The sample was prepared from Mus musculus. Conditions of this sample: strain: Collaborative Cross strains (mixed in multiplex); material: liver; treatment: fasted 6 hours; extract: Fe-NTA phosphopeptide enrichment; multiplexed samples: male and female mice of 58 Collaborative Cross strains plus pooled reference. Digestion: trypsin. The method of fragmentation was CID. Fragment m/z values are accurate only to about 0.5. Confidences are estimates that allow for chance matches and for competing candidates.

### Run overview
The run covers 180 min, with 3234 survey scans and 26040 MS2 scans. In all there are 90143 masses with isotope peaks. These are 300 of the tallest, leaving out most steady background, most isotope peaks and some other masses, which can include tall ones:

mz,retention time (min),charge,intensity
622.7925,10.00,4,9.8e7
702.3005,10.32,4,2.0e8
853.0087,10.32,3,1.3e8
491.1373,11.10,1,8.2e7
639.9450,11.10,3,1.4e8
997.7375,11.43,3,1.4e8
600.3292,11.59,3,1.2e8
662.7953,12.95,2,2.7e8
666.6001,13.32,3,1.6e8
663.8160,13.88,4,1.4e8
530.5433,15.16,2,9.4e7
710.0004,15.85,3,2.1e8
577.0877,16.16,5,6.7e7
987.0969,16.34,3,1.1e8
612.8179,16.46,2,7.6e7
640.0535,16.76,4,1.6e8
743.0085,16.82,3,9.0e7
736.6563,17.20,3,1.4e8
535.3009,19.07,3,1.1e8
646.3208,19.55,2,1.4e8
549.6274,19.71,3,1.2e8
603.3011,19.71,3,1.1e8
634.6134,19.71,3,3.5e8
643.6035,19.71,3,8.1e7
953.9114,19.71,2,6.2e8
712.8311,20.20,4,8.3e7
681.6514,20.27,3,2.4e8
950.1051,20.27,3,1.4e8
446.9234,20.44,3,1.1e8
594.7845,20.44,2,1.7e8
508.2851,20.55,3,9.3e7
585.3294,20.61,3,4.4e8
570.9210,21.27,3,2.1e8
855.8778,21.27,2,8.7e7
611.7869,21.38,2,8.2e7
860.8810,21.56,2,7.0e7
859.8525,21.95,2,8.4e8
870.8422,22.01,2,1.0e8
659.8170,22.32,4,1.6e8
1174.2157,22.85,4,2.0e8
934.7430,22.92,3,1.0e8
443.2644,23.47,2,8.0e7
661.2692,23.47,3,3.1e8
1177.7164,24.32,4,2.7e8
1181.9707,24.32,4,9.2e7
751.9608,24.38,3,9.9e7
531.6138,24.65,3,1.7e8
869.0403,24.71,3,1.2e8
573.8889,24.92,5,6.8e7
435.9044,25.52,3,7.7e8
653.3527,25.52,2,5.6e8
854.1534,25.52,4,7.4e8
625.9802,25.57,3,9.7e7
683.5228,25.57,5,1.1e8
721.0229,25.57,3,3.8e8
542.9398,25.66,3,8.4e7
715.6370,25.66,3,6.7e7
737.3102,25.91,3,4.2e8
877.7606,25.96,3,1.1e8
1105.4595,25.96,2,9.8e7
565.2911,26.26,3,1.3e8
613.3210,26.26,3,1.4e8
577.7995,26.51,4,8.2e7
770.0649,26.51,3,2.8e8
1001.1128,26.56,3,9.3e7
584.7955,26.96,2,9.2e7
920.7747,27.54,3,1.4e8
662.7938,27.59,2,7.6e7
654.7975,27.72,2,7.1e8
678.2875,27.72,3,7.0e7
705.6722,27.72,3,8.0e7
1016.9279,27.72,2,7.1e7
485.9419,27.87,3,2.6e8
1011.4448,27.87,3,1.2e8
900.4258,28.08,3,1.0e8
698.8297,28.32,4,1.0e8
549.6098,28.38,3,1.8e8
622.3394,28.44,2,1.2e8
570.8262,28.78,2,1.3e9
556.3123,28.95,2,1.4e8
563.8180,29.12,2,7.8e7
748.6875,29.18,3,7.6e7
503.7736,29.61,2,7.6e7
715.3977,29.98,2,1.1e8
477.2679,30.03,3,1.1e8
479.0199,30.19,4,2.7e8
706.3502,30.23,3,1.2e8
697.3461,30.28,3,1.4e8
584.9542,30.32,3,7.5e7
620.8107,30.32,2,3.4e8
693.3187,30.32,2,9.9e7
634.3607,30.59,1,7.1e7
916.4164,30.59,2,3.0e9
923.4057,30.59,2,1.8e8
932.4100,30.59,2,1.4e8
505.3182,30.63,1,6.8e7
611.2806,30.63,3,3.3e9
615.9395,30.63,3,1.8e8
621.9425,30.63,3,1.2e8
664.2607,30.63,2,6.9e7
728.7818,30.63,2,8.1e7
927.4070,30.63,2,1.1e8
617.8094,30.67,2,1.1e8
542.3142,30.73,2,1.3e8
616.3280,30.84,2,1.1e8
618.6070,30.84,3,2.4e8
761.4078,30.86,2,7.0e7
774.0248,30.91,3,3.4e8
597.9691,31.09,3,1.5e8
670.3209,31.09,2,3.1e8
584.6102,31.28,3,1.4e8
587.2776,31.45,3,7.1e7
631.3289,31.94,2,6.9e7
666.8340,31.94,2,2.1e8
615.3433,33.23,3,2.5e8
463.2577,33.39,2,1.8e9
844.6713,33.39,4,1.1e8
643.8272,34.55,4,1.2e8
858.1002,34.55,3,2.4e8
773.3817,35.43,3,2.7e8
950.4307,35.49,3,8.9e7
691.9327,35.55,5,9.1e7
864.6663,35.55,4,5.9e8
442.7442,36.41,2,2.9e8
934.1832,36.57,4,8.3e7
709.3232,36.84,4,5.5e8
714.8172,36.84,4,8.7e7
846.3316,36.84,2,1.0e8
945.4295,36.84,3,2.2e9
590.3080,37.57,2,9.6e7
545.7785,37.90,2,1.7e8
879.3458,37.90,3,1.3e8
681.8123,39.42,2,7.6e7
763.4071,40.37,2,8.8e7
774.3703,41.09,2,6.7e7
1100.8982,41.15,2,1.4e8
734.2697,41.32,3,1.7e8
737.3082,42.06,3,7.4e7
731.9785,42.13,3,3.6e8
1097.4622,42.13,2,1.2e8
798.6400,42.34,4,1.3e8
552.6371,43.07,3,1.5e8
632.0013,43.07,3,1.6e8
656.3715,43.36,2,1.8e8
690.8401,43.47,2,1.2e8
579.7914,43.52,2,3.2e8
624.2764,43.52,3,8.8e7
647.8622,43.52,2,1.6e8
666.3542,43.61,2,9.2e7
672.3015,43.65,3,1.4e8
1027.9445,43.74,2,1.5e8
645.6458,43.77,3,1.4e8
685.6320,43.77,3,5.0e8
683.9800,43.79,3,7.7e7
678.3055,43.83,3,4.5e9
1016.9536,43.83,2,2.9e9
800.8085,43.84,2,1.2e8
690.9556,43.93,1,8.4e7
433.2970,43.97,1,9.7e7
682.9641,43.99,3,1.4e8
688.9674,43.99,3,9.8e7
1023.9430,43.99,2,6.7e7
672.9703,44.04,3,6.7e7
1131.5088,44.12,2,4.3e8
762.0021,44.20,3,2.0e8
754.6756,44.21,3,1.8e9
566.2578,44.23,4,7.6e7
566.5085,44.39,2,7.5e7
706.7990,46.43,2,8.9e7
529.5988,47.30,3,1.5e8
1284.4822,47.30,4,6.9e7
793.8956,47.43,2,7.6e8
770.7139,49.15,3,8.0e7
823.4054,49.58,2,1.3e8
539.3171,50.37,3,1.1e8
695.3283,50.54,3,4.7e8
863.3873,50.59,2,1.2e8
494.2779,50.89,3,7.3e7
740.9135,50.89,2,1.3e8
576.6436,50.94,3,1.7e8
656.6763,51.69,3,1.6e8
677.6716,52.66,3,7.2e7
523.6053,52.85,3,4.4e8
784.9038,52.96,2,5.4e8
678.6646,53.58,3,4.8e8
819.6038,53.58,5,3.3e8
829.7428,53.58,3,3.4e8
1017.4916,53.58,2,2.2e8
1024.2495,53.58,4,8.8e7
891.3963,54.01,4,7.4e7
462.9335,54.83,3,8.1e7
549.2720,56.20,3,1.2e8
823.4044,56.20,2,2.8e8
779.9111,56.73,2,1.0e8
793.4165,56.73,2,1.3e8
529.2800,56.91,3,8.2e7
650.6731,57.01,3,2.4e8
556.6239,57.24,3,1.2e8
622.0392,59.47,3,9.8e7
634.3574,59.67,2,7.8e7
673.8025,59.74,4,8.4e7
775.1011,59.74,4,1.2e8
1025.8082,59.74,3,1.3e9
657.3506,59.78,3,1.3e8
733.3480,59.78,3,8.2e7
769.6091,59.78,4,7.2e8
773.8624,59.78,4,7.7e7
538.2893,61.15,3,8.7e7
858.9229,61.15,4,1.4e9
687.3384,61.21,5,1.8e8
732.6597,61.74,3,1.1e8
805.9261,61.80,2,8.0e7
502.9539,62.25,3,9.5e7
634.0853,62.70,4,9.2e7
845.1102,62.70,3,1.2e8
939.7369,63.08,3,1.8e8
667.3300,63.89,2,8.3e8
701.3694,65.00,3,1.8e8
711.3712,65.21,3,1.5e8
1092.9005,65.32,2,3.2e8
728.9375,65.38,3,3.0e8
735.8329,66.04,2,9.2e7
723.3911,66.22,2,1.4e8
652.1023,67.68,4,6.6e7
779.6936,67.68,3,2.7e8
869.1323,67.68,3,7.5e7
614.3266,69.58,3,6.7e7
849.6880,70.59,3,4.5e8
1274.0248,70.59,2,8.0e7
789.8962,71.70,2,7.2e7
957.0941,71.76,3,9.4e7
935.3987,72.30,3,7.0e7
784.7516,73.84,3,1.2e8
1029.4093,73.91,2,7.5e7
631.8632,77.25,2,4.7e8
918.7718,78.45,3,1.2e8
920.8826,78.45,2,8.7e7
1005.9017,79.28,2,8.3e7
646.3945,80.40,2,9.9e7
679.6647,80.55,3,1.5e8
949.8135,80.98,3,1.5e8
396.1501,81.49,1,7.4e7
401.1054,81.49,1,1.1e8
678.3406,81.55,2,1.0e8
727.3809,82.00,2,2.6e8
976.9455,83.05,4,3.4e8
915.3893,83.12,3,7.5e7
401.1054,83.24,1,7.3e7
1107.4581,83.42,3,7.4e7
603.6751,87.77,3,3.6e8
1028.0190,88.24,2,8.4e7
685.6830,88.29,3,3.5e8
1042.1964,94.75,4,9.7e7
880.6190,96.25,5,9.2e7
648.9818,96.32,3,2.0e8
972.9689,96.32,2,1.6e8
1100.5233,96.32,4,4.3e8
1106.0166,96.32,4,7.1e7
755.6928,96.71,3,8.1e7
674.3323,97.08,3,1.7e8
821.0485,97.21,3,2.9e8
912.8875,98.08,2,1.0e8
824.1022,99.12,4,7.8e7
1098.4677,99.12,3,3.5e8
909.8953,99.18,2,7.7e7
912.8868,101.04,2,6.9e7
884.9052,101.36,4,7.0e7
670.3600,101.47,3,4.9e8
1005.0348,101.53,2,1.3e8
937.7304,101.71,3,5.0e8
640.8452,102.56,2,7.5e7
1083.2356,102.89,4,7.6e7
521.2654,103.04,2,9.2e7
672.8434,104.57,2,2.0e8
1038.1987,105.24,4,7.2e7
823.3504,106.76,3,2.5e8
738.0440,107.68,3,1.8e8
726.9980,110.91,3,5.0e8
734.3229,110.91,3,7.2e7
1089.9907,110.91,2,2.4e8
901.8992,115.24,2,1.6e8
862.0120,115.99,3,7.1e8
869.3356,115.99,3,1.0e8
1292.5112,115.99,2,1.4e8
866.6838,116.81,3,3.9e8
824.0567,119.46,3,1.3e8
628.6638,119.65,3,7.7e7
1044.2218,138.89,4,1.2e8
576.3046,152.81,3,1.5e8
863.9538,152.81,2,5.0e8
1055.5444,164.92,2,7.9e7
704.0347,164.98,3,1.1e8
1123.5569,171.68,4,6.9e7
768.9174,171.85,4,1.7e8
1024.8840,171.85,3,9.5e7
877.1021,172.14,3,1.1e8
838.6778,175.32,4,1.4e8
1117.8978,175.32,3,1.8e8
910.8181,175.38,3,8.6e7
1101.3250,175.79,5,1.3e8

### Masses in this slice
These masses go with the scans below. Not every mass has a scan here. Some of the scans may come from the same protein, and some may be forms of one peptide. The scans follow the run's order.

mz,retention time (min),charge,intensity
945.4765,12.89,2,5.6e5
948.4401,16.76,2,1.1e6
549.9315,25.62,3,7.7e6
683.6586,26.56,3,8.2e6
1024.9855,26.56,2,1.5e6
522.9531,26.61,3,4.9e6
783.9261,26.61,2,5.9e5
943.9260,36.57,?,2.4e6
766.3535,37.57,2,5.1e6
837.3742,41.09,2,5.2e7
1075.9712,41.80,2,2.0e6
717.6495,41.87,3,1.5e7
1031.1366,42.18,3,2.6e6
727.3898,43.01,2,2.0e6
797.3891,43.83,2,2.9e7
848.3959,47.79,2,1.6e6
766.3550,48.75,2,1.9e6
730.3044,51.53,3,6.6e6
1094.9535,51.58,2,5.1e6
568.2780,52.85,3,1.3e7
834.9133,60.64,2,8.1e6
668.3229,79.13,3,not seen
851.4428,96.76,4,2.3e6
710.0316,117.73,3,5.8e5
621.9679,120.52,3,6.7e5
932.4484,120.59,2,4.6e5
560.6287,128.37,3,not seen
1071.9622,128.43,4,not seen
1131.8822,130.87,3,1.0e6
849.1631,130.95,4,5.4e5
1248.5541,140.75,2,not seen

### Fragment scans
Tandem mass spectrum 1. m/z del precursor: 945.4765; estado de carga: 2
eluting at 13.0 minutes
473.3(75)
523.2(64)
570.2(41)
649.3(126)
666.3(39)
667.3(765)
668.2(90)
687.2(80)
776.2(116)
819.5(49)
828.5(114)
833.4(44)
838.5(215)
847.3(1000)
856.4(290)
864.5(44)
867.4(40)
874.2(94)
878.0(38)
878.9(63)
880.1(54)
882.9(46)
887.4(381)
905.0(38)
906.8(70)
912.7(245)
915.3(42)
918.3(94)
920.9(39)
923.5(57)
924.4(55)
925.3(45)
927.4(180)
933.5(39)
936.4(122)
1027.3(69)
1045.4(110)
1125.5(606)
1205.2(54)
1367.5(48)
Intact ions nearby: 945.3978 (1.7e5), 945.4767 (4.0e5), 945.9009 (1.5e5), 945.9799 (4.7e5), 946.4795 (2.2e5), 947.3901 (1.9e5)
Identified fragments:
| m/z | ion |
|---|---|
| 473.3 | y2 |
| 570.2 | y3 |
| 667.3 | y4 |
| 1367.5 | y10 |
| 523.2 | b2 |
| 874.2 | b5 |
| 649.3 | y4-H2O |
| 918.3 | y7-H3PO4 |
| 776.2 | b5-H3PO4 |
| 856.4 | b5-H2O |
| 1125.5 | b8-H3PO4 |
| 936.4 | precursor-H2O^2+ |
| 668.2 | y4 iso1 |
Candidate sequences:
1) [TMT6plex]-HRPSS[Phospho]PAT[Phospho]PPPK[TMT6plex] - weak
2) [TMT6plex]-HRPS[Phospho]S[Phospho]PATPPPK[TMT6plex] - very weak
3) [TMT6plex]-HRPS[Phospho]SPAT[Phospho]PPPK[TMT6plex] - very weak
Too few site-determining ions to place the modification firmly.

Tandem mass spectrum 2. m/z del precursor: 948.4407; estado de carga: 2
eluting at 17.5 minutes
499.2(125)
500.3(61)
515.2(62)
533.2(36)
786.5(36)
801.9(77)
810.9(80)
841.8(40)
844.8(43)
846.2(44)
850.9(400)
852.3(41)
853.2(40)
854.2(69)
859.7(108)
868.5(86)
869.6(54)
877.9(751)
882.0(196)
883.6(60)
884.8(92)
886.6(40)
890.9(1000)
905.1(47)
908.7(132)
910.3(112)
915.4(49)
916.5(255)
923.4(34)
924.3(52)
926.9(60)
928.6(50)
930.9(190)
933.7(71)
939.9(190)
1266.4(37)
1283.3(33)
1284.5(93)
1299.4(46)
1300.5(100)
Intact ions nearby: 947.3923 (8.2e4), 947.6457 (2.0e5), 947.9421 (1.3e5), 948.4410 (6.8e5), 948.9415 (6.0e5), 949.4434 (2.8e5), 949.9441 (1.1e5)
Identified fragments:
| m/z | ion |
|---|---|
| 499.2 | y5 |
| 854.2 | y8 |
| 1266.4 | y12 |
| 515.2 | b3-H2O |
| 928.6 | b7-NH3 |
Candidate sequences:
1) [TMT6plex]-ESSPNSNPSTS[Phospho]PGGIR - moderate
2) [TMT6plex]-ESSPNSNPS[Phospho]TSPGGIR - very weak
3) [TMT6plex]-ESSPNSNPST[Phospho]SPGGIR - very weak
Too few site-determining ions to place the modification firmly.

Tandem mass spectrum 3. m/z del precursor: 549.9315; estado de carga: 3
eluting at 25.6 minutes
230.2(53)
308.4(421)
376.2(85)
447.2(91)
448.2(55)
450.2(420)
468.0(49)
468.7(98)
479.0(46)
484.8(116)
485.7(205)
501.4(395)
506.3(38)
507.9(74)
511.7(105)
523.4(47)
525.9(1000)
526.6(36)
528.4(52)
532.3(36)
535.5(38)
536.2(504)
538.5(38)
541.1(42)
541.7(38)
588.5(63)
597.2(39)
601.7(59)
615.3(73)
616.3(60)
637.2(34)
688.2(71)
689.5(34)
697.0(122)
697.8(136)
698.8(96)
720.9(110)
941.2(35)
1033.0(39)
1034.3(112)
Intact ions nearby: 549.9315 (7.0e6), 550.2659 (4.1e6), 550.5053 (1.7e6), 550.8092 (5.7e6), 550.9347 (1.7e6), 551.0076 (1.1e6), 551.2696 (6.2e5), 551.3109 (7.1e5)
Identified fragments:
| m/z | ion |
|---|---|
| 376.2 | y1 |
| 447.2 | y2 |
| 615.3 | y4 |
| 308.4 | y4^2+ |
| 468.0 | b7-H3PO4^2+ |
Candidate sequences:
1) [TMT6plex]-SVS[Phospho]GS[Phospho]PEPAAK[TMT6plex] - weak
2) [TMT6plex]-S[Phospho]VSGS[Phospho]PEPAAK[TMT6plex] - very weak
Too few site-determining ions to place the modification firmly.

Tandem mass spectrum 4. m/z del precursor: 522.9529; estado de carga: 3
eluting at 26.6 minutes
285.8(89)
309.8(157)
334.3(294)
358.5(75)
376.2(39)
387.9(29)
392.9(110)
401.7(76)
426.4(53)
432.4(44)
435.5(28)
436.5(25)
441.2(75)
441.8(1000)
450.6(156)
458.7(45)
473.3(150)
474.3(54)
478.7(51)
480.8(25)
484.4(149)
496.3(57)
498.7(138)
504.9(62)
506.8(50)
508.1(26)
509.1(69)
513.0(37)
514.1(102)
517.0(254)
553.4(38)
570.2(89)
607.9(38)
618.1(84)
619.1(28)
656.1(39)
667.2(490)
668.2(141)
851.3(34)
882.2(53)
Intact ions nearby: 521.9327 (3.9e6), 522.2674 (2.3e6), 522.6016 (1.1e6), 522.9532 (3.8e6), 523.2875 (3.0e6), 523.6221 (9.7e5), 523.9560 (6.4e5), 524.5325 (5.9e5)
Identified fragments:
| m/z | ion |
|---|---|
| 376.2 | y1 |
| 473.3 | y2 |
| 570.2 | y3 |
| 285.8 | y3^2+ |
| 667.2 | y4 |
| 334.3 | y4^2+ |
| 851.3 | y6 |
| 426.4 | y6^2+ |
| 618.1 | b3-H3PO4 |
| 309.8 | b3-H3PO4^2+ |
| 401.7 | b5-H3PO4^2+ |
| 441.8 | b5-H2O^2+ |
| 498.7 | b7-H3PO4^2+ |
| 450.6 | b5^2+ or b6-H3PO4^2+ |
| 517.0 | precursor-H2O^3+ |
| 474.3 | y2 iso1 |
| 619.1 | b3-H3PO4 iso1 |
| 668.2 | y4 iso1 |
Candidate sequences:
1) [TMT6plex]-RYS[Phospho]PSPPPK[TMT6plex] - strong

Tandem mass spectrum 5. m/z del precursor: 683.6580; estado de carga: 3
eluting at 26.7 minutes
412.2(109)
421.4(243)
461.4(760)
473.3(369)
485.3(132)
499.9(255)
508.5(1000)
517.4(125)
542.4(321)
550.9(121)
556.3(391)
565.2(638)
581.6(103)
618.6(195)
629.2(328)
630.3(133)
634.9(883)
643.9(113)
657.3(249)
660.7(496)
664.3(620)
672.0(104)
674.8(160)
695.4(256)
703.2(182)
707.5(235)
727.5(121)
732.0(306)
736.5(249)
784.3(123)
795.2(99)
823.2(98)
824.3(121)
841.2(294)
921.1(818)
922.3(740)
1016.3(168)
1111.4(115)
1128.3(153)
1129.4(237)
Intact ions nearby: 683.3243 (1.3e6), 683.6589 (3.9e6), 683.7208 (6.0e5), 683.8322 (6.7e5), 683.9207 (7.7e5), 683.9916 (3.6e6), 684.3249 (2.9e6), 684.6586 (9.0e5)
Identified fragments:
| m/z | ion |
|---|---|
| 824.3 | y7 |
| 921.1 | y8 |
| 461.4 | y8^2+ |
| 629.2 | b4 |
| 508.5 | b8^2+ |
| 565.2 | b9^2+ |
| 412.2 | y8-H3PO4^2+ |
| 618.6 | y12-H3PO4^2+ |
| 630.3 | b4 iso1 |
Candidate sequences:
1) [TMT6plex]-GDQVSQNGLPAEQGS[Phospho]PR - strong

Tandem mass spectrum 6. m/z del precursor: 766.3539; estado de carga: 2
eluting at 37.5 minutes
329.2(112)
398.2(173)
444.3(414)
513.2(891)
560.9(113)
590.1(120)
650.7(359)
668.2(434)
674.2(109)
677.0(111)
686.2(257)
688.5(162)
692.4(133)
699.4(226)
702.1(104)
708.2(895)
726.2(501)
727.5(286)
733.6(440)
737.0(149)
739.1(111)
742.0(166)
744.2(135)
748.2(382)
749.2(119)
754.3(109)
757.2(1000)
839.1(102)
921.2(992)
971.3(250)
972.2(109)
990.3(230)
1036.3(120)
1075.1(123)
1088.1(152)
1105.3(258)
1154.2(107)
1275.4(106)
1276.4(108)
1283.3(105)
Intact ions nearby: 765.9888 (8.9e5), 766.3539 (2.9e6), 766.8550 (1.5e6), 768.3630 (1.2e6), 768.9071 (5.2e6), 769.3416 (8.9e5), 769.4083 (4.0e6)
Identified fragments:
| m/z | ion |
|---|---|
| 590.1 | y6 |
| 677.0 | y7 |
| 921.2 | y9 |
| 1088.1 | y10 |
| 329.2 | b1 |
| 444.3 | b2 |
| 708.2 | b4 |
| 990.3 | y10-H3PO4 |
| 1105.3 | y11-H3PO4 |
| 513.2 | b3-H3PO4 |
Candidate sequences:
1) [TMT6plex]-VDS[Phospho]PFSSGSPSR - very strong

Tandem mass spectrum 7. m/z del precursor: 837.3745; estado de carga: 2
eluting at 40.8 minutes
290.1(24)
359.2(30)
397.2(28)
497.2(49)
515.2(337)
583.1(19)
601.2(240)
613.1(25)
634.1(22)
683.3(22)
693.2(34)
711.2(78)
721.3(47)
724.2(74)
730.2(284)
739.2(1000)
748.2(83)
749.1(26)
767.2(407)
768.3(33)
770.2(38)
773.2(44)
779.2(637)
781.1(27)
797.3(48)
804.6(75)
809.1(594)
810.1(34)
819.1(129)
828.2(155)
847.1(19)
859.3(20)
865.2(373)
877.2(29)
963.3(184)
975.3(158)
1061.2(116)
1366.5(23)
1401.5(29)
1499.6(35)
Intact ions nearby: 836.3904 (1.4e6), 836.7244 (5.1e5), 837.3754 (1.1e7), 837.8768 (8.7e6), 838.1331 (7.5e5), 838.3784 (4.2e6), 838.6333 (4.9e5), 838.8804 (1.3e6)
Identified fragments:
| m/z | ion |
|---|---|
| 290.1 | y2 |
| 601.2 | y5 |
| 865.2 | y7 |
| 1061.2 | y9 |
| 359.2 | b1 |
| 613.1 | b3 |
| 809.1 | b5 |
| 1499.6 | b11 |
| 583.1 | y5-H2O |
| 767.2 | y7-H3PO4 |
| 847.1 | y7-H2O |
| 963.3 | y9-H3PO4 |
| 515.2 | b3-H3PO4 |
| 711.2 | b5-H3PO4 |
| 975.3 | b7-H3PO4 |
| 1366.5 | b10-H2O |
| 1401.5 | b11-H3PO4 |
| 781.1 | a5 |
| 828.2 | precursor-H2O^2+ |
| 810.1 | b5 iso1 |
Candidate sequences:
1) [TMT6plex]-ESS[Phospho]PVPS[Phospho]PTLDR - moderate
2) [TMT6plex]-ES[Phospho]SPVPS[Phospho]PTLDR - very weak
Too few site-determining ions to place the modification firmly.

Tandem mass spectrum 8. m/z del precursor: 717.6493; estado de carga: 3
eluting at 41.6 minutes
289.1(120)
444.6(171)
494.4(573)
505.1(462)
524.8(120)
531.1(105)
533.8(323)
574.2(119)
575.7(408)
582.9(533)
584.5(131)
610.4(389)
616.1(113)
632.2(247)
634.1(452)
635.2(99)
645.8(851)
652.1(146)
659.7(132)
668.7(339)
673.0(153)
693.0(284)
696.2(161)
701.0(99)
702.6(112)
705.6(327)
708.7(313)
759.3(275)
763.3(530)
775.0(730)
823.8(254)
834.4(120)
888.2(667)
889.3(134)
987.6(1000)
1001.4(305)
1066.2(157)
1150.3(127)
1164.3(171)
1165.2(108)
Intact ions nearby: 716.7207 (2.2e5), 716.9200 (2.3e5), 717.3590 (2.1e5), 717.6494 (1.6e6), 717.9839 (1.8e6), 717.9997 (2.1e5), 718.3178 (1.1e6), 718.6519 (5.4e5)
Identified fragments:
| m/z | ion |
|---|---|
| 289.1 | y2 |
| 505.1 | y4 |
| 634.1 | y5 |
| 763.3 | y6 |
| 834.4 | y7 |
| 1001.4 | y8 |
| 1164.3 | y9 |
| 582.9 | y9^2+ |
| 632.2 | y10^2+ |
| 888.2 | b6 |
| 444.6 | b6^2+ |
| 987.6 | b7 |
| 1150.3 | b8 |
| 575.7 | b8^2+ |
| 659.7 | b9^2+ |
| 759.3 | b11^2+ |
| 823.8 | b12^2+ |
| 616.1 | y5-H2O |
| 533.8 | y9-H3PO4^2+ |
| 610.4 | b9-H3PO4^2+ |
| 645.8 | b10-H3PO4^2+ |
| 775.0 | b12-H3PO4^2+ or b5 |
| 635.2 | y5 iso1 |
| 889.3 | b6 iso1 |
| 1165.2 | y9 iso1 |
Candidate sequences:
1) [TMT6plex]-TEEGEIVYS[Phospho]AEESENR - very strong

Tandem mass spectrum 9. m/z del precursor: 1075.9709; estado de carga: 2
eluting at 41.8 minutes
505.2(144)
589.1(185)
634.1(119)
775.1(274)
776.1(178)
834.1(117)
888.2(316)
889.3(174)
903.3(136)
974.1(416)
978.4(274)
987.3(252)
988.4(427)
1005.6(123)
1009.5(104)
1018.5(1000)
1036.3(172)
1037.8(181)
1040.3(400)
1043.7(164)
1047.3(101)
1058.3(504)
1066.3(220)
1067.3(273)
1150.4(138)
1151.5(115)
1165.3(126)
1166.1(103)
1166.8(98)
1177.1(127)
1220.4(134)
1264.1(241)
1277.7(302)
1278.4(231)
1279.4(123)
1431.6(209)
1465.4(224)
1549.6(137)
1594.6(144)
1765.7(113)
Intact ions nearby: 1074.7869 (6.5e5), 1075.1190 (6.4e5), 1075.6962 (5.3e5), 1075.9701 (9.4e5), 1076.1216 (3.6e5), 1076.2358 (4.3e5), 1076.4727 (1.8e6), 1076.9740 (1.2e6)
The same neutral mass as scan 8, at another charge and at about the same time. Recurring here: that scan's b6, b7, b8, y4, y5 and y7.
Identified fragments:
| m/z | ion |
|---|---|
| 505.2 | y4 |
| 634.1 | y5 |
| 834.1 | y7 |
| 589.1 | b3 |
| 775.1 | b5 |
| 888.2 | b6 |
| 987.3 | b7 |
| 1150.4 | b8 |
| 903.3 | y8-H3PO4 |
| 1066.3 | y9-H3PO4 |
| 1165.3 | y10-H3PO4 |
| 1278.4 | y11-H3PO4 |
| 776.1 | b5 iso1 |
| 889.3 | b6 iso1 |
| 1151.5 | b8 iso1 |
| 1166.1 | y10-H3PO4 iso1 |
| 1279.4 | y11-H3PO4 iso1 |
Candidate sequences:
1) [TMT6plex]-TEEGEIVYS[Phospho]AEESENR - very strong

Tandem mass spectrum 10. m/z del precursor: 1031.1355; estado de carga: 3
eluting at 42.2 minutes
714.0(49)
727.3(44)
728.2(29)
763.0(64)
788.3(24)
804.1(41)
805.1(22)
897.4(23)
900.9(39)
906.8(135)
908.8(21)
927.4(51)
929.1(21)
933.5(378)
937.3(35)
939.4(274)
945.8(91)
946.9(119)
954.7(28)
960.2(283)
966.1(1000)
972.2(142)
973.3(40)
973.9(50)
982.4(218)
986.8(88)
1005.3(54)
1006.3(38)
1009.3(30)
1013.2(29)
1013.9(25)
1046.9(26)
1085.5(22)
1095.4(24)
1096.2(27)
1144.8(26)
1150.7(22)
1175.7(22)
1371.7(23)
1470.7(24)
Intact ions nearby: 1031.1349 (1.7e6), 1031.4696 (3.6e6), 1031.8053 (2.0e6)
Identified fragments: no ion series assigned
Candidate sequences: none found

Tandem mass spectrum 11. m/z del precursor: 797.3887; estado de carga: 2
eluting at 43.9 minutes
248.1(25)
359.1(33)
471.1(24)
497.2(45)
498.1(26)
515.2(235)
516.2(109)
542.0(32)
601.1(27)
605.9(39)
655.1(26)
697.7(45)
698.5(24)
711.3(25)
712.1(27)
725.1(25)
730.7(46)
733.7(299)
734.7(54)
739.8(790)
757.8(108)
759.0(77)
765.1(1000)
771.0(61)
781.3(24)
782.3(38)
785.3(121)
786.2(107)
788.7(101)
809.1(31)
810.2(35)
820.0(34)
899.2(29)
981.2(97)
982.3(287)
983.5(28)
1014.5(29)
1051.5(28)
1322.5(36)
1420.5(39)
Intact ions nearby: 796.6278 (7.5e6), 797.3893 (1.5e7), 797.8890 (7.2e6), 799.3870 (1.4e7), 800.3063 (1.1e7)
Identified fragments:
| m/z | ion |
|---|---|
| 601.1 | y5 |
| 785.3 | y7 |
| 981.2 | y9 |
| 359.1 | b1 |
| 809.1 | b5 |
| 515.2 | b3-H3PO4 |
| 711.3 | b5-H3PO4 |
| 781.3 | a5 |
| 516.2 | b3-H3PO4 iso1 |
Candidate sequences:
1) [TMT6plex]-ESS[Phospho]PVPSPTLDR - moderate
2) [TMT6plex]-ES[Phospho]SPVPSPTLDR - very weak
Too few site-determining ions to place the modification firmly.

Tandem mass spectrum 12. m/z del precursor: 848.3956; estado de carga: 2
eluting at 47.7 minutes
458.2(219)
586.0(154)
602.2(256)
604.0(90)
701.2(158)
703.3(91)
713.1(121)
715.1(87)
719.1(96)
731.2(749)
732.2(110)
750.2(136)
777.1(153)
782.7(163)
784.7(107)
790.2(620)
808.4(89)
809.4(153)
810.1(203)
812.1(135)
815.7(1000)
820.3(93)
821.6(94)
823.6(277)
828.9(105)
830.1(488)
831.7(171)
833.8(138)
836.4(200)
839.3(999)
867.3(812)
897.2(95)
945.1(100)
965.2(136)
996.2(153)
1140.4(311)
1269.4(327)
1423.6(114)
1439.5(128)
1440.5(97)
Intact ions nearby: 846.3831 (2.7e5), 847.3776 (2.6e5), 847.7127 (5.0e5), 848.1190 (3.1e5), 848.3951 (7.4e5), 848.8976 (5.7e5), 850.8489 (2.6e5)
Identified fragments:
| m/z | ion |
|---|---|
| 701.2 | y5 |
| 965.2 | y7 |
| 458.2 | b2 |
| 731.2 | b5 |
| 867.3 | y7-H3PO4 |
| 1140.4 | y10-H3PO4 |
| 1269.4 | y11-H3PO4 |
| 1423.6 | b11-H3PO4 |
| 703.3 | a5 |
| 602.2 | y4 or b4 |
| 839.3 | precursor-H2O^2+ |
| 732.2 | b5 iso1 |
Candidate sequences:
1) [TMT6plex]-VEGSEPS[Phospho]VTYYR - strong
2) [TMT6plex]-VEGSEPSVT[Phospho]YYR - very weak
Too few site-determining ions to place the modification firmly.

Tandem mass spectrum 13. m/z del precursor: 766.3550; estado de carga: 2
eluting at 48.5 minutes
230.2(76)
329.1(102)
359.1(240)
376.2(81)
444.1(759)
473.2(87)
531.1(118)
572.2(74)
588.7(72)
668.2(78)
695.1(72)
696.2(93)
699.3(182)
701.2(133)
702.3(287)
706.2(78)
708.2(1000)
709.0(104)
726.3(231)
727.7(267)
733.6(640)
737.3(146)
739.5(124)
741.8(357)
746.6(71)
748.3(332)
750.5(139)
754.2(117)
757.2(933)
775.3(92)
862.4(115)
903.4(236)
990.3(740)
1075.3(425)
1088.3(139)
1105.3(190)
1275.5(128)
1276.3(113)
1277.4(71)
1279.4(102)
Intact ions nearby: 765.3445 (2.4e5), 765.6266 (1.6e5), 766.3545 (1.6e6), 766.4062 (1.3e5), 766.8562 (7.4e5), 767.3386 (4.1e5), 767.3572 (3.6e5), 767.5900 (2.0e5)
The same precursor as scan 6, but 11 min later. A modification may sit on another residue here, which would move the fragments between the two sites. Shared peaks include that scan's b1, b2 and y10.
Identified fragments:
| m/z | ion |
|---|---|
| 359.1 | y3 |
| 757.2 | y7 |
| 1088.3 | y10 |
| 329.1 | b1 |
| 444.1 | b2 |
| 531.1 | b3 |
| 775.3 | b5 |
| 862.4 | b6 |
| 572.2 | y6-H3PO4 |
| 903.4 | y9-H3PO4 |
| 990.3 | y10-H3PO4 |
| 1105.3 | y11-H3PO4 |
| 1075.3 | b9-H3PO4 |
Candidate sequences:
1) [TMT6plex]-VDSPFSSGS[Phospho]PSR - moderate
2) [TMT6plex]-VDSPFSS[Phospho]GSPSR - very weak
Too few site-determining ions to place the modification firmly.

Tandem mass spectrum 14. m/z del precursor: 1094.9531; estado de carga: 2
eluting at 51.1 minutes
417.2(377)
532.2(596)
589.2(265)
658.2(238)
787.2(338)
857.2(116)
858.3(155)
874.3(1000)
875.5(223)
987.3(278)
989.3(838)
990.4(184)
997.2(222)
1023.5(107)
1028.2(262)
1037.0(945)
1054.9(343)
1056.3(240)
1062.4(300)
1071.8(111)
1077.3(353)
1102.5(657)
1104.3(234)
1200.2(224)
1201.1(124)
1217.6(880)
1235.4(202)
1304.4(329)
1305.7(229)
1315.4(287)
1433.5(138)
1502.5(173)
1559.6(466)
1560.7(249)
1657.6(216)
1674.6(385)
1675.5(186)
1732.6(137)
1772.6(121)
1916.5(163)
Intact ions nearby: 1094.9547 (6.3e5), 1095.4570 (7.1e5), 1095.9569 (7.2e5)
Identified fragments:
| m/z | ion |
|---|---|
| 417.2 | y3 |
| 532.2 | y4 |
| 874.3 | y7 |
| 989.3 | y8 |
| 1104.3 | y9 |
| 1304.4 | y11 |
| 1433.5 | y12 |
| 589.2 | b3 |
| 1200.2 | b8 |
| 1315.4 | b9 |
| 1657.6 | b12 |
| 1772.6 | b13 |
| 1502.5 | y13-H3PO4 |
| 1732.6 | y15-H3PO4 |
| 658.2 | b4-H3PO4 |
| 787.2 | b5-H3PO4 |
| 858.3 | b6-H3PO4 |
| 987.3 | b7-H3PO4 |
| 1102.5 | b8-H3PO4 |
| 1559.6 | b12-H3PO4 |
| 1674.6 | b13-H3PO4 |
| 857.2 | a5 |
| 990.4 | y8 iso1 |
| 1201.1 | b8 iso1 |
| 1560.7 | b12-H3PO4 iso1 |
| 1675.5 | b13-H3PO4 iso1 |
Candidate sequences:
1) [TMT6plex]-ETES[Phospho]EAEDDNLDDLER - strong

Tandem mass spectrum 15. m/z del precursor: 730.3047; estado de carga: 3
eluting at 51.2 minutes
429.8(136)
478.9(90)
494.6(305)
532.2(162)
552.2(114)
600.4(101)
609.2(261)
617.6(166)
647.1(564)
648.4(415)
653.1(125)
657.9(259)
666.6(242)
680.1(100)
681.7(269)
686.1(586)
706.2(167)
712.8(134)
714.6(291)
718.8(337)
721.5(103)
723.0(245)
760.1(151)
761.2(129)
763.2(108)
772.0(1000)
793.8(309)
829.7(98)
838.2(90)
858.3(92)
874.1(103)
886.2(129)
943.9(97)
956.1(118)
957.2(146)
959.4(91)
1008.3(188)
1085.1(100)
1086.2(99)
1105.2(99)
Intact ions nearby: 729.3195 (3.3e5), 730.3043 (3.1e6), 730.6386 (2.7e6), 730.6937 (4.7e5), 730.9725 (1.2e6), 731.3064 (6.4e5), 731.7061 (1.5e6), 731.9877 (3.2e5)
Identified fragments:
| m/z | ion |
|---|---|
| 532.2 | y4 |
| 647.1 | y5 |
| 760.1 | y6 |
| 874.1 | y7 |
| 617.6 | y10^2+ |
| 653.1 | y11^2+ |
| 956.1 | b6 |
| 1085.1 | b7 |
| 600.4 | b8^2+ |
| 772.0 | b11^2+ |
| 829.7 | b12^2+ |
| 858.3 | b6-H3PO4 |
| 609.2 | b9-H3PO4^2+ |
| 706.2 | b10-H2O^2+ |
Candidate sequences:
1) [TMT6plex]-ETES[Phospho]EAEDDNLDDLER - moderate
2) [TMT6plex]-ET[Phospho]ESEAEDDNLDDLER - very weak
Too few site-determining ions to place the modification firmly.

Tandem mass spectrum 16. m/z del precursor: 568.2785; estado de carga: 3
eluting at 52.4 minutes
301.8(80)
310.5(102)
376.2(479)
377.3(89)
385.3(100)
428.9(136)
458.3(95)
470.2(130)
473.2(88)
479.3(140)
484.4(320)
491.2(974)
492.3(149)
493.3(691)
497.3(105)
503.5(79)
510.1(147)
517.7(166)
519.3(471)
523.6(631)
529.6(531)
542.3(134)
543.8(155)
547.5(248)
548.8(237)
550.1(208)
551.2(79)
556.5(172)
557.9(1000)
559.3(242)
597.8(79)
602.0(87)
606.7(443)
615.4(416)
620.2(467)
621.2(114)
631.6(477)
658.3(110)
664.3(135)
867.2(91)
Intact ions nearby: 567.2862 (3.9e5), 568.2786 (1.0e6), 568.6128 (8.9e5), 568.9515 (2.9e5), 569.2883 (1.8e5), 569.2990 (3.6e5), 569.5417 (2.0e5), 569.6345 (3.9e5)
Identified fragments:
| m/z | ion |
|---|---|
| 376.2 | y1 |
| 491.2 | y2 |
| 620.2 | y3 |
| 458.3 | b2 |
| 867.2 | b5 |
| 542.3 | b7^2+ |
| 606.7 | b8^2+ |
| 664.3 | b9^2+ |
| 473.2 | y2-H2O |
| 517.7 | y7-H3PO4^2+ |
| 385.3 | b5-H3PO4^2+ |
| 428.9 | b6-H3PO4^2+ |
| 493.3 | b7-H3PO4^2+ |
| 597.8 | b8-H2O^2+ |
| 615.4 | b9-H3PO4^2+ |
| 557.9 | b8-H3PO4^2+ or y7-H2O^2+ |
| 377.3 | y1 iso1 |
| 492.3 | y2 iso1 |
| 621.2 | y3 iso1 |
Candidate sequences:
1) [TMT6plex]-VELS[Phospho]ESEEDK[TMT6plex] - moderate
2) [TMT6plex]-VELSES[Phospho]EEDK[TMT6plex] - very weak
Too few site-determining ions to place the modification firmly.

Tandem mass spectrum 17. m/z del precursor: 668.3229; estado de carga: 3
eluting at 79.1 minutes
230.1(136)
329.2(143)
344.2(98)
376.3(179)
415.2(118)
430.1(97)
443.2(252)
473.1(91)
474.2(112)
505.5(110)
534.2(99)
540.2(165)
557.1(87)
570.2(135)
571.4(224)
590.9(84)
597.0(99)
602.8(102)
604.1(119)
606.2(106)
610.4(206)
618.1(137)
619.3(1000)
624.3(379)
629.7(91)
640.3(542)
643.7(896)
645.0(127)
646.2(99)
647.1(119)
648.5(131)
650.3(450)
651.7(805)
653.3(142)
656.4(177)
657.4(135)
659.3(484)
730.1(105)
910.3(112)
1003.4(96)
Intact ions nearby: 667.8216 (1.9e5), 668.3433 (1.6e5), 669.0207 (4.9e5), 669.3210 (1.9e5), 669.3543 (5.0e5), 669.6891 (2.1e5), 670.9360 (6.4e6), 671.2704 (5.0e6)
Identified fragments:
| m/z | ion |
|---|---|
| 606.2 | y5 |
| 656.4 | b4-H3PO4 |
| 650.3 | b10-H3PO4^2+ |
Candidate sequences:
1) [TMT6plex]-TLET[Phospho]PAAQM[Oxidation]EGFLNR - weak
2) [TMT6plex]-T[Phospho]LETPAAQM[Oxidation]EGFLNR - very weak
Too few site-determining ions to place the modification firmly.

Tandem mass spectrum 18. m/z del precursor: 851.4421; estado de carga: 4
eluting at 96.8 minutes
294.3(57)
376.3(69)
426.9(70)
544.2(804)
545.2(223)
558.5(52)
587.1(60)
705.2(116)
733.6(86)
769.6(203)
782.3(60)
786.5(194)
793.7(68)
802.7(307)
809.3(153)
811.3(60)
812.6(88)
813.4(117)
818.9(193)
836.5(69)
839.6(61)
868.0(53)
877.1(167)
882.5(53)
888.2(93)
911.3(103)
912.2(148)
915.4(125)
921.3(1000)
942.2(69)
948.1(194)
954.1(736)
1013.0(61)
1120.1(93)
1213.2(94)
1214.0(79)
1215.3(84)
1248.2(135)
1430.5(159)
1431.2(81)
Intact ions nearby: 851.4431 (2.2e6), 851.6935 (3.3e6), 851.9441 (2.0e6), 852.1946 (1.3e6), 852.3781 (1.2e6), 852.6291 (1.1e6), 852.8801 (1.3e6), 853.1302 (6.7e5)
Identified fragments:
| m/z | ion |
|---|---|
| 376.3 | y1 |
| 544.2 | y3 |
| 811.3 | y6 |
| 782.3 | y12^2+ |
| 294.3 | b1^2+ |
| 426.9 | b4^2+ |
| 705.2 | b9^2+ |
| 769.6 | b10^2+ |
| 813.4 | b11^2+ |
| 877.1 | b12^2+ |
| 1013.0 | b15^2+ |
| 1120.1 | b17^2+ |
| 1213.2 | b18^2+ |
| 1430.5 | b22^2+ |
| 793.7 | y6-H2O |
| 733.6 | y12-H3PO4^2+ |
| 558.5 | b7-H3PO4^2+ |
| 868.0 | b12-H2O^2+ |
| 545.2 | y3 iso1 |
Candidate sequences:
1) [TMT6plex]-K[TMT6plex]PPAPPS[Phospho]PVQSQSPSTNWS[Phospho]PAVPAK[TMT6plex] - strong

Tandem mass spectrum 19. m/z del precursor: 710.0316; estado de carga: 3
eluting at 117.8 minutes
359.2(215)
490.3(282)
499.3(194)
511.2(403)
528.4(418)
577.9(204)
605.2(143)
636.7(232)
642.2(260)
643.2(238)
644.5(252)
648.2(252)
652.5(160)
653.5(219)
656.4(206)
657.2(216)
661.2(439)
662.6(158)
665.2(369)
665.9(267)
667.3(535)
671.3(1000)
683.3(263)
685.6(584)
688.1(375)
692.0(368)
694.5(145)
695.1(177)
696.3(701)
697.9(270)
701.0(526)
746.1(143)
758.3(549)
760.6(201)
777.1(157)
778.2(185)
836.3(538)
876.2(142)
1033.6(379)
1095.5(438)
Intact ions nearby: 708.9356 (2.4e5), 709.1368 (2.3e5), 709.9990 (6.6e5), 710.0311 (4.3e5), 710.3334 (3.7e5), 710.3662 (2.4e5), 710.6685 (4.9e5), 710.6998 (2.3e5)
Identified fragments:
| m/z | ion |
|---|---|
| 746.1 | y6 |
| 685.6 | y12^2+ |
| 657.2 | b4 |
| 758.3 | b5 |
| 528.4 | b8^2+ |
| 577.9 | b9^2+ |
| 692.0 | b11^2+ |
| 760.6 | b12^2+ |
| 511.2 | y5-H3PO4 |
Candidate sequences:
1) [TMT6plex]-AGLWTPEAVVEHPS[Phospho]AVR - strong

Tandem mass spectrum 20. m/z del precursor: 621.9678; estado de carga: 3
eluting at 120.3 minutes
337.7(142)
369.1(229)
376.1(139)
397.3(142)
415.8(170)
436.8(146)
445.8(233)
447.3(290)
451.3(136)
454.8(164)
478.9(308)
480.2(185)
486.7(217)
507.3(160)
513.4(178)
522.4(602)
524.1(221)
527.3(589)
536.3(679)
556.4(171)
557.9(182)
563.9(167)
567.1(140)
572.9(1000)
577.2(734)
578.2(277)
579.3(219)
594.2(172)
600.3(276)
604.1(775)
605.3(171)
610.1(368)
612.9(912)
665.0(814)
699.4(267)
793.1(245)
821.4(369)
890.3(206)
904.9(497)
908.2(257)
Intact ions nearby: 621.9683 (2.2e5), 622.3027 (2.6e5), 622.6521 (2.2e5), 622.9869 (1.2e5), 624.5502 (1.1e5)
Identified fragments:
| m/z | ion |
|---|---|
| 369.1 | y3 |
| 793.1 | y6 |
| 397.3 | y6^2+ |
| 478.9 | y7^2+ |
| 522.4 | y8^2+ |
| 577.2 | b3 |
| 821.4 | b5 |
| 908.2 | b6 |
| 454.8 | b6^2+ |
| 536.3 | b7^2+ |
| 600.3 | b8^2+ |
| 567.1 | y5-H3PO4 |
| 890.3 | b6-H2O |
| 445.8 | b6-H2O^2+ |
| 527.3 | b7-H2O^2+ |
| 699.4 | b10-H3PO4^2+ |
| 665.0 | y5 or b9^2+ |
| 578.2 | b3 iso1 |
Candidate sequences:
1) [TMT6plex]-TVFPFSYQES[Phospho]PPR - very strong

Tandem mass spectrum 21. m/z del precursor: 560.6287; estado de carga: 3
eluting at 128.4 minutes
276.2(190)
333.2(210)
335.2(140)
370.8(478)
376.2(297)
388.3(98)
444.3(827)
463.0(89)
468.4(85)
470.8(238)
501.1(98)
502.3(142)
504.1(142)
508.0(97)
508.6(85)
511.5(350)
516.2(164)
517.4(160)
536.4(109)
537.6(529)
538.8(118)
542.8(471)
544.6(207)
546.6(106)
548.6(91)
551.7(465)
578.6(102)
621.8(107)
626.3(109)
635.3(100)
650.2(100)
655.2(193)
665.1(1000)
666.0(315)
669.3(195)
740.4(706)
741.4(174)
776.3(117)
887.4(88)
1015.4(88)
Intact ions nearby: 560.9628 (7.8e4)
Identified fragments:
| m/z | ion |
|---|---|
| 665.1 | y5 |
| 333.2 | y5^2+ |
| 470.8 | y7^2+ |
| 669.3 | b5 |
| 740.4 | b6 |
| 370.8 | b6^2+ |
| 887.4 | b7 |
| 444.3 | b7^2+ |
| 1015.4 | b8 |
| 508.6 | b8^2+ |
| 666.0 | y5 iso1 |
| 741.4 | b6 iso1 |
Candidate sequences:
1) [TMT6plex]-AALLAAFQPES[Phospho]PR - strong

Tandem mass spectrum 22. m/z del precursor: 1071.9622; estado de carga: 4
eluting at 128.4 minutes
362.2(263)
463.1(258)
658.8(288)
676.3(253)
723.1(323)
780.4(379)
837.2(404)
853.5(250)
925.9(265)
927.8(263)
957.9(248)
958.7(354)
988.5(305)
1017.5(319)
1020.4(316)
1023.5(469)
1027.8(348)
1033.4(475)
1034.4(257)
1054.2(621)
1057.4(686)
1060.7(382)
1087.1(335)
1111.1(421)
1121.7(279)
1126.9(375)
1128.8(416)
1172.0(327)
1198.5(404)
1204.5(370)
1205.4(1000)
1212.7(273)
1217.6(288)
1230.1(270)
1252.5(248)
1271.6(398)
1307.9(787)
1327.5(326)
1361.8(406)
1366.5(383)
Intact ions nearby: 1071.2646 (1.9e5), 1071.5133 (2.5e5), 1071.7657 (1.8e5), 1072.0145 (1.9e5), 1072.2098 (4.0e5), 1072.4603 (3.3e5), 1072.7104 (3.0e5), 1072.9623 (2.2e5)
Identified fragments:
| m/z | ion |
|---|---|
| 463.1 | y2 |
| 723.1 | y4 |
| 362.2 | y4^2+ |
| 780.4 | y5 |
| 837.2 | y6 |
| 658.8 | y11^2+ |
| 1198.5 | y20^2+ |
| 1366.5 | y23^2+ |
| 676.3 | b6 |
Candidate sequences:
1) [Acetyl]-SGFDNLNS[Phospho]GFYQTSYSIDEQSQQSYDYGGSGGPYSK[TMT6plex] - very weak
2) [Acetyl]-SGFDNLNSGFYQTS[Phospho]YSIDEQSQQSYDYGGSGGPYSK[TMT6plex] - very weak
3) [Acetyl]-SGFDNLNSGFYQTSYS[Phospho]IDEQSQQSYDYGGSGGPYSK[TMT6plex] - very weak
4) [Acetyl]-S[Phospho]GFDNLNSGFYQTSYSIDEQSQQSYDYGGSGGPYSK[TMT6plex] - very weak
Too few site-determining ions to place the modification firmly.

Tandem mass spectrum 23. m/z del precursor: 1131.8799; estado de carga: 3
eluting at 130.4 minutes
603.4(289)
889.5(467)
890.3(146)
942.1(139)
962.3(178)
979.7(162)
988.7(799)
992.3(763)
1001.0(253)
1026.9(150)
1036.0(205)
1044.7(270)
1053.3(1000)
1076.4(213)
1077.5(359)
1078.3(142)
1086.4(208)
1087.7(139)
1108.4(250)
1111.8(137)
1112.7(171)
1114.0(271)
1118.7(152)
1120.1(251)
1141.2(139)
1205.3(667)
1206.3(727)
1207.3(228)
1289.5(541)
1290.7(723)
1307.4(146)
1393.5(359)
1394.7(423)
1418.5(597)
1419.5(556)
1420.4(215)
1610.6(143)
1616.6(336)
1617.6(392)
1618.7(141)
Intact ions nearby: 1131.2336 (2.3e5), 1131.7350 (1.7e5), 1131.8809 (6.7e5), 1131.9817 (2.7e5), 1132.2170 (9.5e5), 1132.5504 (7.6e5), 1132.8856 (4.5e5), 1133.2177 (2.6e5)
Identified fragments:
| m/z | ion |
|---|---|
| 1108.4 | y10 |
| 603.4 | y11^2+ |
| 1393.5 | y13 |
| 889.5 | y17^2+ |
| 988.7 | y19^2+ |
| 1053.3 | y20^2+ |
| 962.3 | b7 |
| 1076.4 | b8 |
| 1289.5 | b11 |
| 1418.5 | b12 |
| 1616.6 | b14 |
| 1001.0 | b18^2+ |
| 1610.6 | b30^2+ |
| 1394.7 | y14-H3PO4 |
| 1086.4 | b20-H2O^2+ or b20-NH3^2+ |
| 1419.5 | b12 iso1 |
| 1617.6 | b14 iso1 |
Candidate sequences:
1) [TMT6plex]-DTSSNDINGGVEPTPSTVSTPS[Phospho]PSADLLGLR - moderate
2) [TMT6plex]-DTSSNDINGGVEPTPSTVSTPSPS[Phospho]ADLLGLR - very weak
Too few site-determining ions to place the modification firmly.

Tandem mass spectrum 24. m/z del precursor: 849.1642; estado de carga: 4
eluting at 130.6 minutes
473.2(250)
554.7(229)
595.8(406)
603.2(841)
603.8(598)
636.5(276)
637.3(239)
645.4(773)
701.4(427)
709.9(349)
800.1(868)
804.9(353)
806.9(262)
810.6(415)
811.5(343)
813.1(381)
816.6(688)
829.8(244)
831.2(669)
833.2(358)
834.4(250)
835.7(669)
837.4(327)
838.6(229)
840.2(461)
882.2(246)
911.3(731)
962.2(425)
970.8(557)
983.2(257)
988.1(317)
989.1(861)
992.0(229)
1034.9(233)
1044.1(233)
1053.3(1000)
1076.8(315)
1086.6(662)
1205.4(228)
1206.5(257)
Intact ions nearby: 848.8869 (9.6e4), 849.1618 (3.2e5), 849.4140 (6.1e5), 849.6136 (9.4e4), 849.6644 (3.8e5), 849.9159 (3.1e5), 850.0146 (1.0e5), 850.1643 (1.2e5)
Identified fragments:
| m/z | ion |
|---|---|
| 1205.4 | y11 |
| 1053.3 | y20^2+ |
| 992.0 | b18-H2O^2+ |
| 554.7 | y11-H3PO4^2+ or y10^2+ |
Candidate sequences:
1) [TMT6plex]-DTSSNDINGGVEPTPSTVSTPS[Phospho]PSADLLGLR - weak
2) [TMT6plex]-DTSSNDINGGVEPTPSTVSTPSPS[Phospho]ADLLGLR - very weak
Too few site-determining ions to place the modification firmly.

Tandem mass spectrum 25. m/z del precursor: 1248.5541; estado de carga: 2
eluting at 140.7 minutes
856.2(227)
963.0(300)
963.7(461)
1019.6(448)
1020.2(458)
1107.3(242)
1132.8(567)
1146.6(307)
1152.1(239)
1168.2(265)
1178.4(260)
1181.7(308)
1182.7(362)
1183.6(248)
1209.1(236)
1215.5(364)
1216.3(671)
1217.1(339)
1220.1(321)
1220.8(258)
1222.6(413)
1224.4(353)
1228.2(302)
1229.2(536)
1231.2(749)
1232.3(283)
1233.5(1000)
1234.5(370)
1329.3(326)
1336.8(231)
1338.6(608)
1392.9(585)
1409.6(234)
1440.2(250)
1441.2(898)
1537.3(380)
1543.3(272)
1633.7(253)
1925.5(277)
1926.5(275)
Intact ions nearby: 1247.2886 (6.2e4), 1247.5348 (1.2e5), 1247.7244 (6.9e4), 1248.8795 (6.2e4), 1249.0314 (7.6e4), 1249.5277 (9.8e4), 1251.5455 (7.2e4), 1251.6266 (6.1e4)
Identified fragments: no ion series assigned
Candidate sequences: unknown

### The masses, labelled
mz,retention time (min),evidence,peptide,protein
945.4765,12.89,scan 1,[TMT6plex]-HRPSS[Phospho]PAT[Phospho]PPPK[TMT6plex] (site uncertain),Srrm1
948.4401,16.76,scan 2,[TMT6plex]-ESSPNSNPSTS[Phospho]PGGIR (uncertain),"Prkag2, if the peptide is right"
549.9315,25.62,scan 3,[TMT6plex]-SVS[Phospho]GS[Phospho]PEPAAK[TMT6plex] (only a guess),"Srrm1, if the peptide is right"
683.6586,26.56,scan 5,[TMT6plex]-GDQVSQNGLPAEQGS[Phospho]PR,Sptbn1
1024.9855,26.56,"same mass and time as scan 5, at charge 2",[TMT6plex]-GDQVSQNGLPAEQGS[Phospho]PR,Sptbn1
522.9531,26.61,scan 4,[TMT6plex]-RYS[Phospho]PSPPPK[TMT6plex],Srrm1
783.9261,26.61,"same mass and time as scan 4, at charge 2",[TMT6plex]-RYS[Phospho]PSPPPK[TMT6plex],Srrm1
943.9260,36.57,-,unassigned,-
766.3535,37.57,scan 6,[TMT6plex]-VDS[Phospho]PFSSGSPSR,Prkag2
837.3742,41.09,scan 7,[TMT6plex]-ESS[Phospho]PVPS[Phospho]PTLDR (site uncertain),Sptbn1
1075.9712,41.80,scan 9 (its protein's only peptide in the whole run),[TMT6plex]-TEEGEIVYS[Phospho]AEESENR,Hnrnpll (rests on one peptide)
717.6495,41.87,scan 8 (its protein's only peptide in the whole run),[TMT6plex]-TEEGEIVYS[Phospho]AEESENR,Hnrnpll (rests on one peptide)
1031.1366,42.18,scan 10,unassigned,-
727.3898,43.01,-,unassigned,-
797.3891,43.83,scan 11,[TMT6plex]-ESS[Phospho]PVPSPTLDR (site uncertain),Sptbn1
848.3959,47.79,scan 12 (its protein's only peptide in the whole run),[TMT6plex]-VEGSEPS[Phospho]VTYYR (site uncertain),Cyb5b (rests on one peptide)
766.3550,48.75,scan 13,[TMT6plex]-VDSPFSSGS[Phospho]PSR (site uncertain),Prkag2
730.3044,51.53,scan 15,[TMT6plex]-ETES[Phospho]EAEDDNLDDLER (site uncertain),Srrm1
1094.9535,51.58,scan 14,[TMT6plex]-ETES[Phospho]EAEDDNLDDLER,Srrm1
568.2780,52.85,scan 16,[TMT6plex]-VELS[Phospho]ESEEDK[TMT6plex] (site uncertain),Srrm1
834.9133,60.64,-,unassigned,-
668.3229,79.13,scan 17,[TMT6plex]-TLET[Phospho]PAAQM[Oxidation]EGFLNR (only a guess),"Sptbn1, if the peptide is right"
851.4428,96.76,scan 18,[TMT6plex]-K[TMT6plex]PPAPPS[Phospho]PVQSQSPSTNWS[Phospho]PAVPAK[TMT6plex],Srrm1
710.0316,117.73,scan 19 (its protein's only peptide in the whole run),[TMT6plex]-AGLWTPEAVVEHPS[Phospho]AVR,Bhmt2 (rests on one peptide)
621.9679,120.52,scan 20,[TMT6plex]-TVFPFSYQES[Phospho]PPR,Prkag2
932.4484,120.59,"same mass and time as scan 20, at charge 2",[TMT6plex]-TVFPFSYQES[Phospho]PPR,Prkag2
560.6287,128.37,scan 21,[TMT6plex]-AALLAAFQPES[Phospho]PR,Dop1b
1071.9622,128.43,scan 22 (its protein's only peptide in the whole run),[Acetyl]-SGFDNLNS[Phospho]GFYQTSYSIDEQSQQSYDYGGSGGPYSK[TMT6plex] (only a guess),"Yipf5, if the peptide is right (rests on one peptide)"
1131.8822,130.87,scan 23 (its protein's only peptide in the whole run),[TMT6plex]-DTSSNDINGGVEPTPSTVSTPS[Phospho]PSADLLGLR (site uncertain),Ap2a1 (rests on one peptide)
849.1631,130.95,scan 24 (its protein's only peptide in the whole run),[TMT6plex]-DTSSNDINGGVEPTPSTVSTPS[Phospho]PSADLLGLR (only a guess),"Ap2a1, if the peptide is right (rests on one peptide)"
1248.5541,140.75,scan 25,unassigned,-

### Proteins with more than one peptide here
- Scans 1, 4, 14, 15, 16 and 18: 5 peptides of Serine/arginine repetitive matrix protein 1 (Srrm1, Q52KI8). These scans cover residues 397-408, 458-467, 622-630, 804-828 and 912-927 of its 946 residues. Scan 3 may belong here too.
- Scans 5, 7 and 11: 2 peptides of Spectrin beta chain, non-erythrocytic 1 (Sptbn1, Q62261). These scans cover residues 2123-2139 and 2162-2173 of its 2363 residues. Scan 17 may belong here too.
- Scans 6, 13 and 20: 2 peptides of 5'-AMP-activated protein kinase subunit gamma-2 (Prkag2, Q91WG5). These scans cover residues 63-74 and 104-116 of its 566 residues. Scan 2 may belong here too.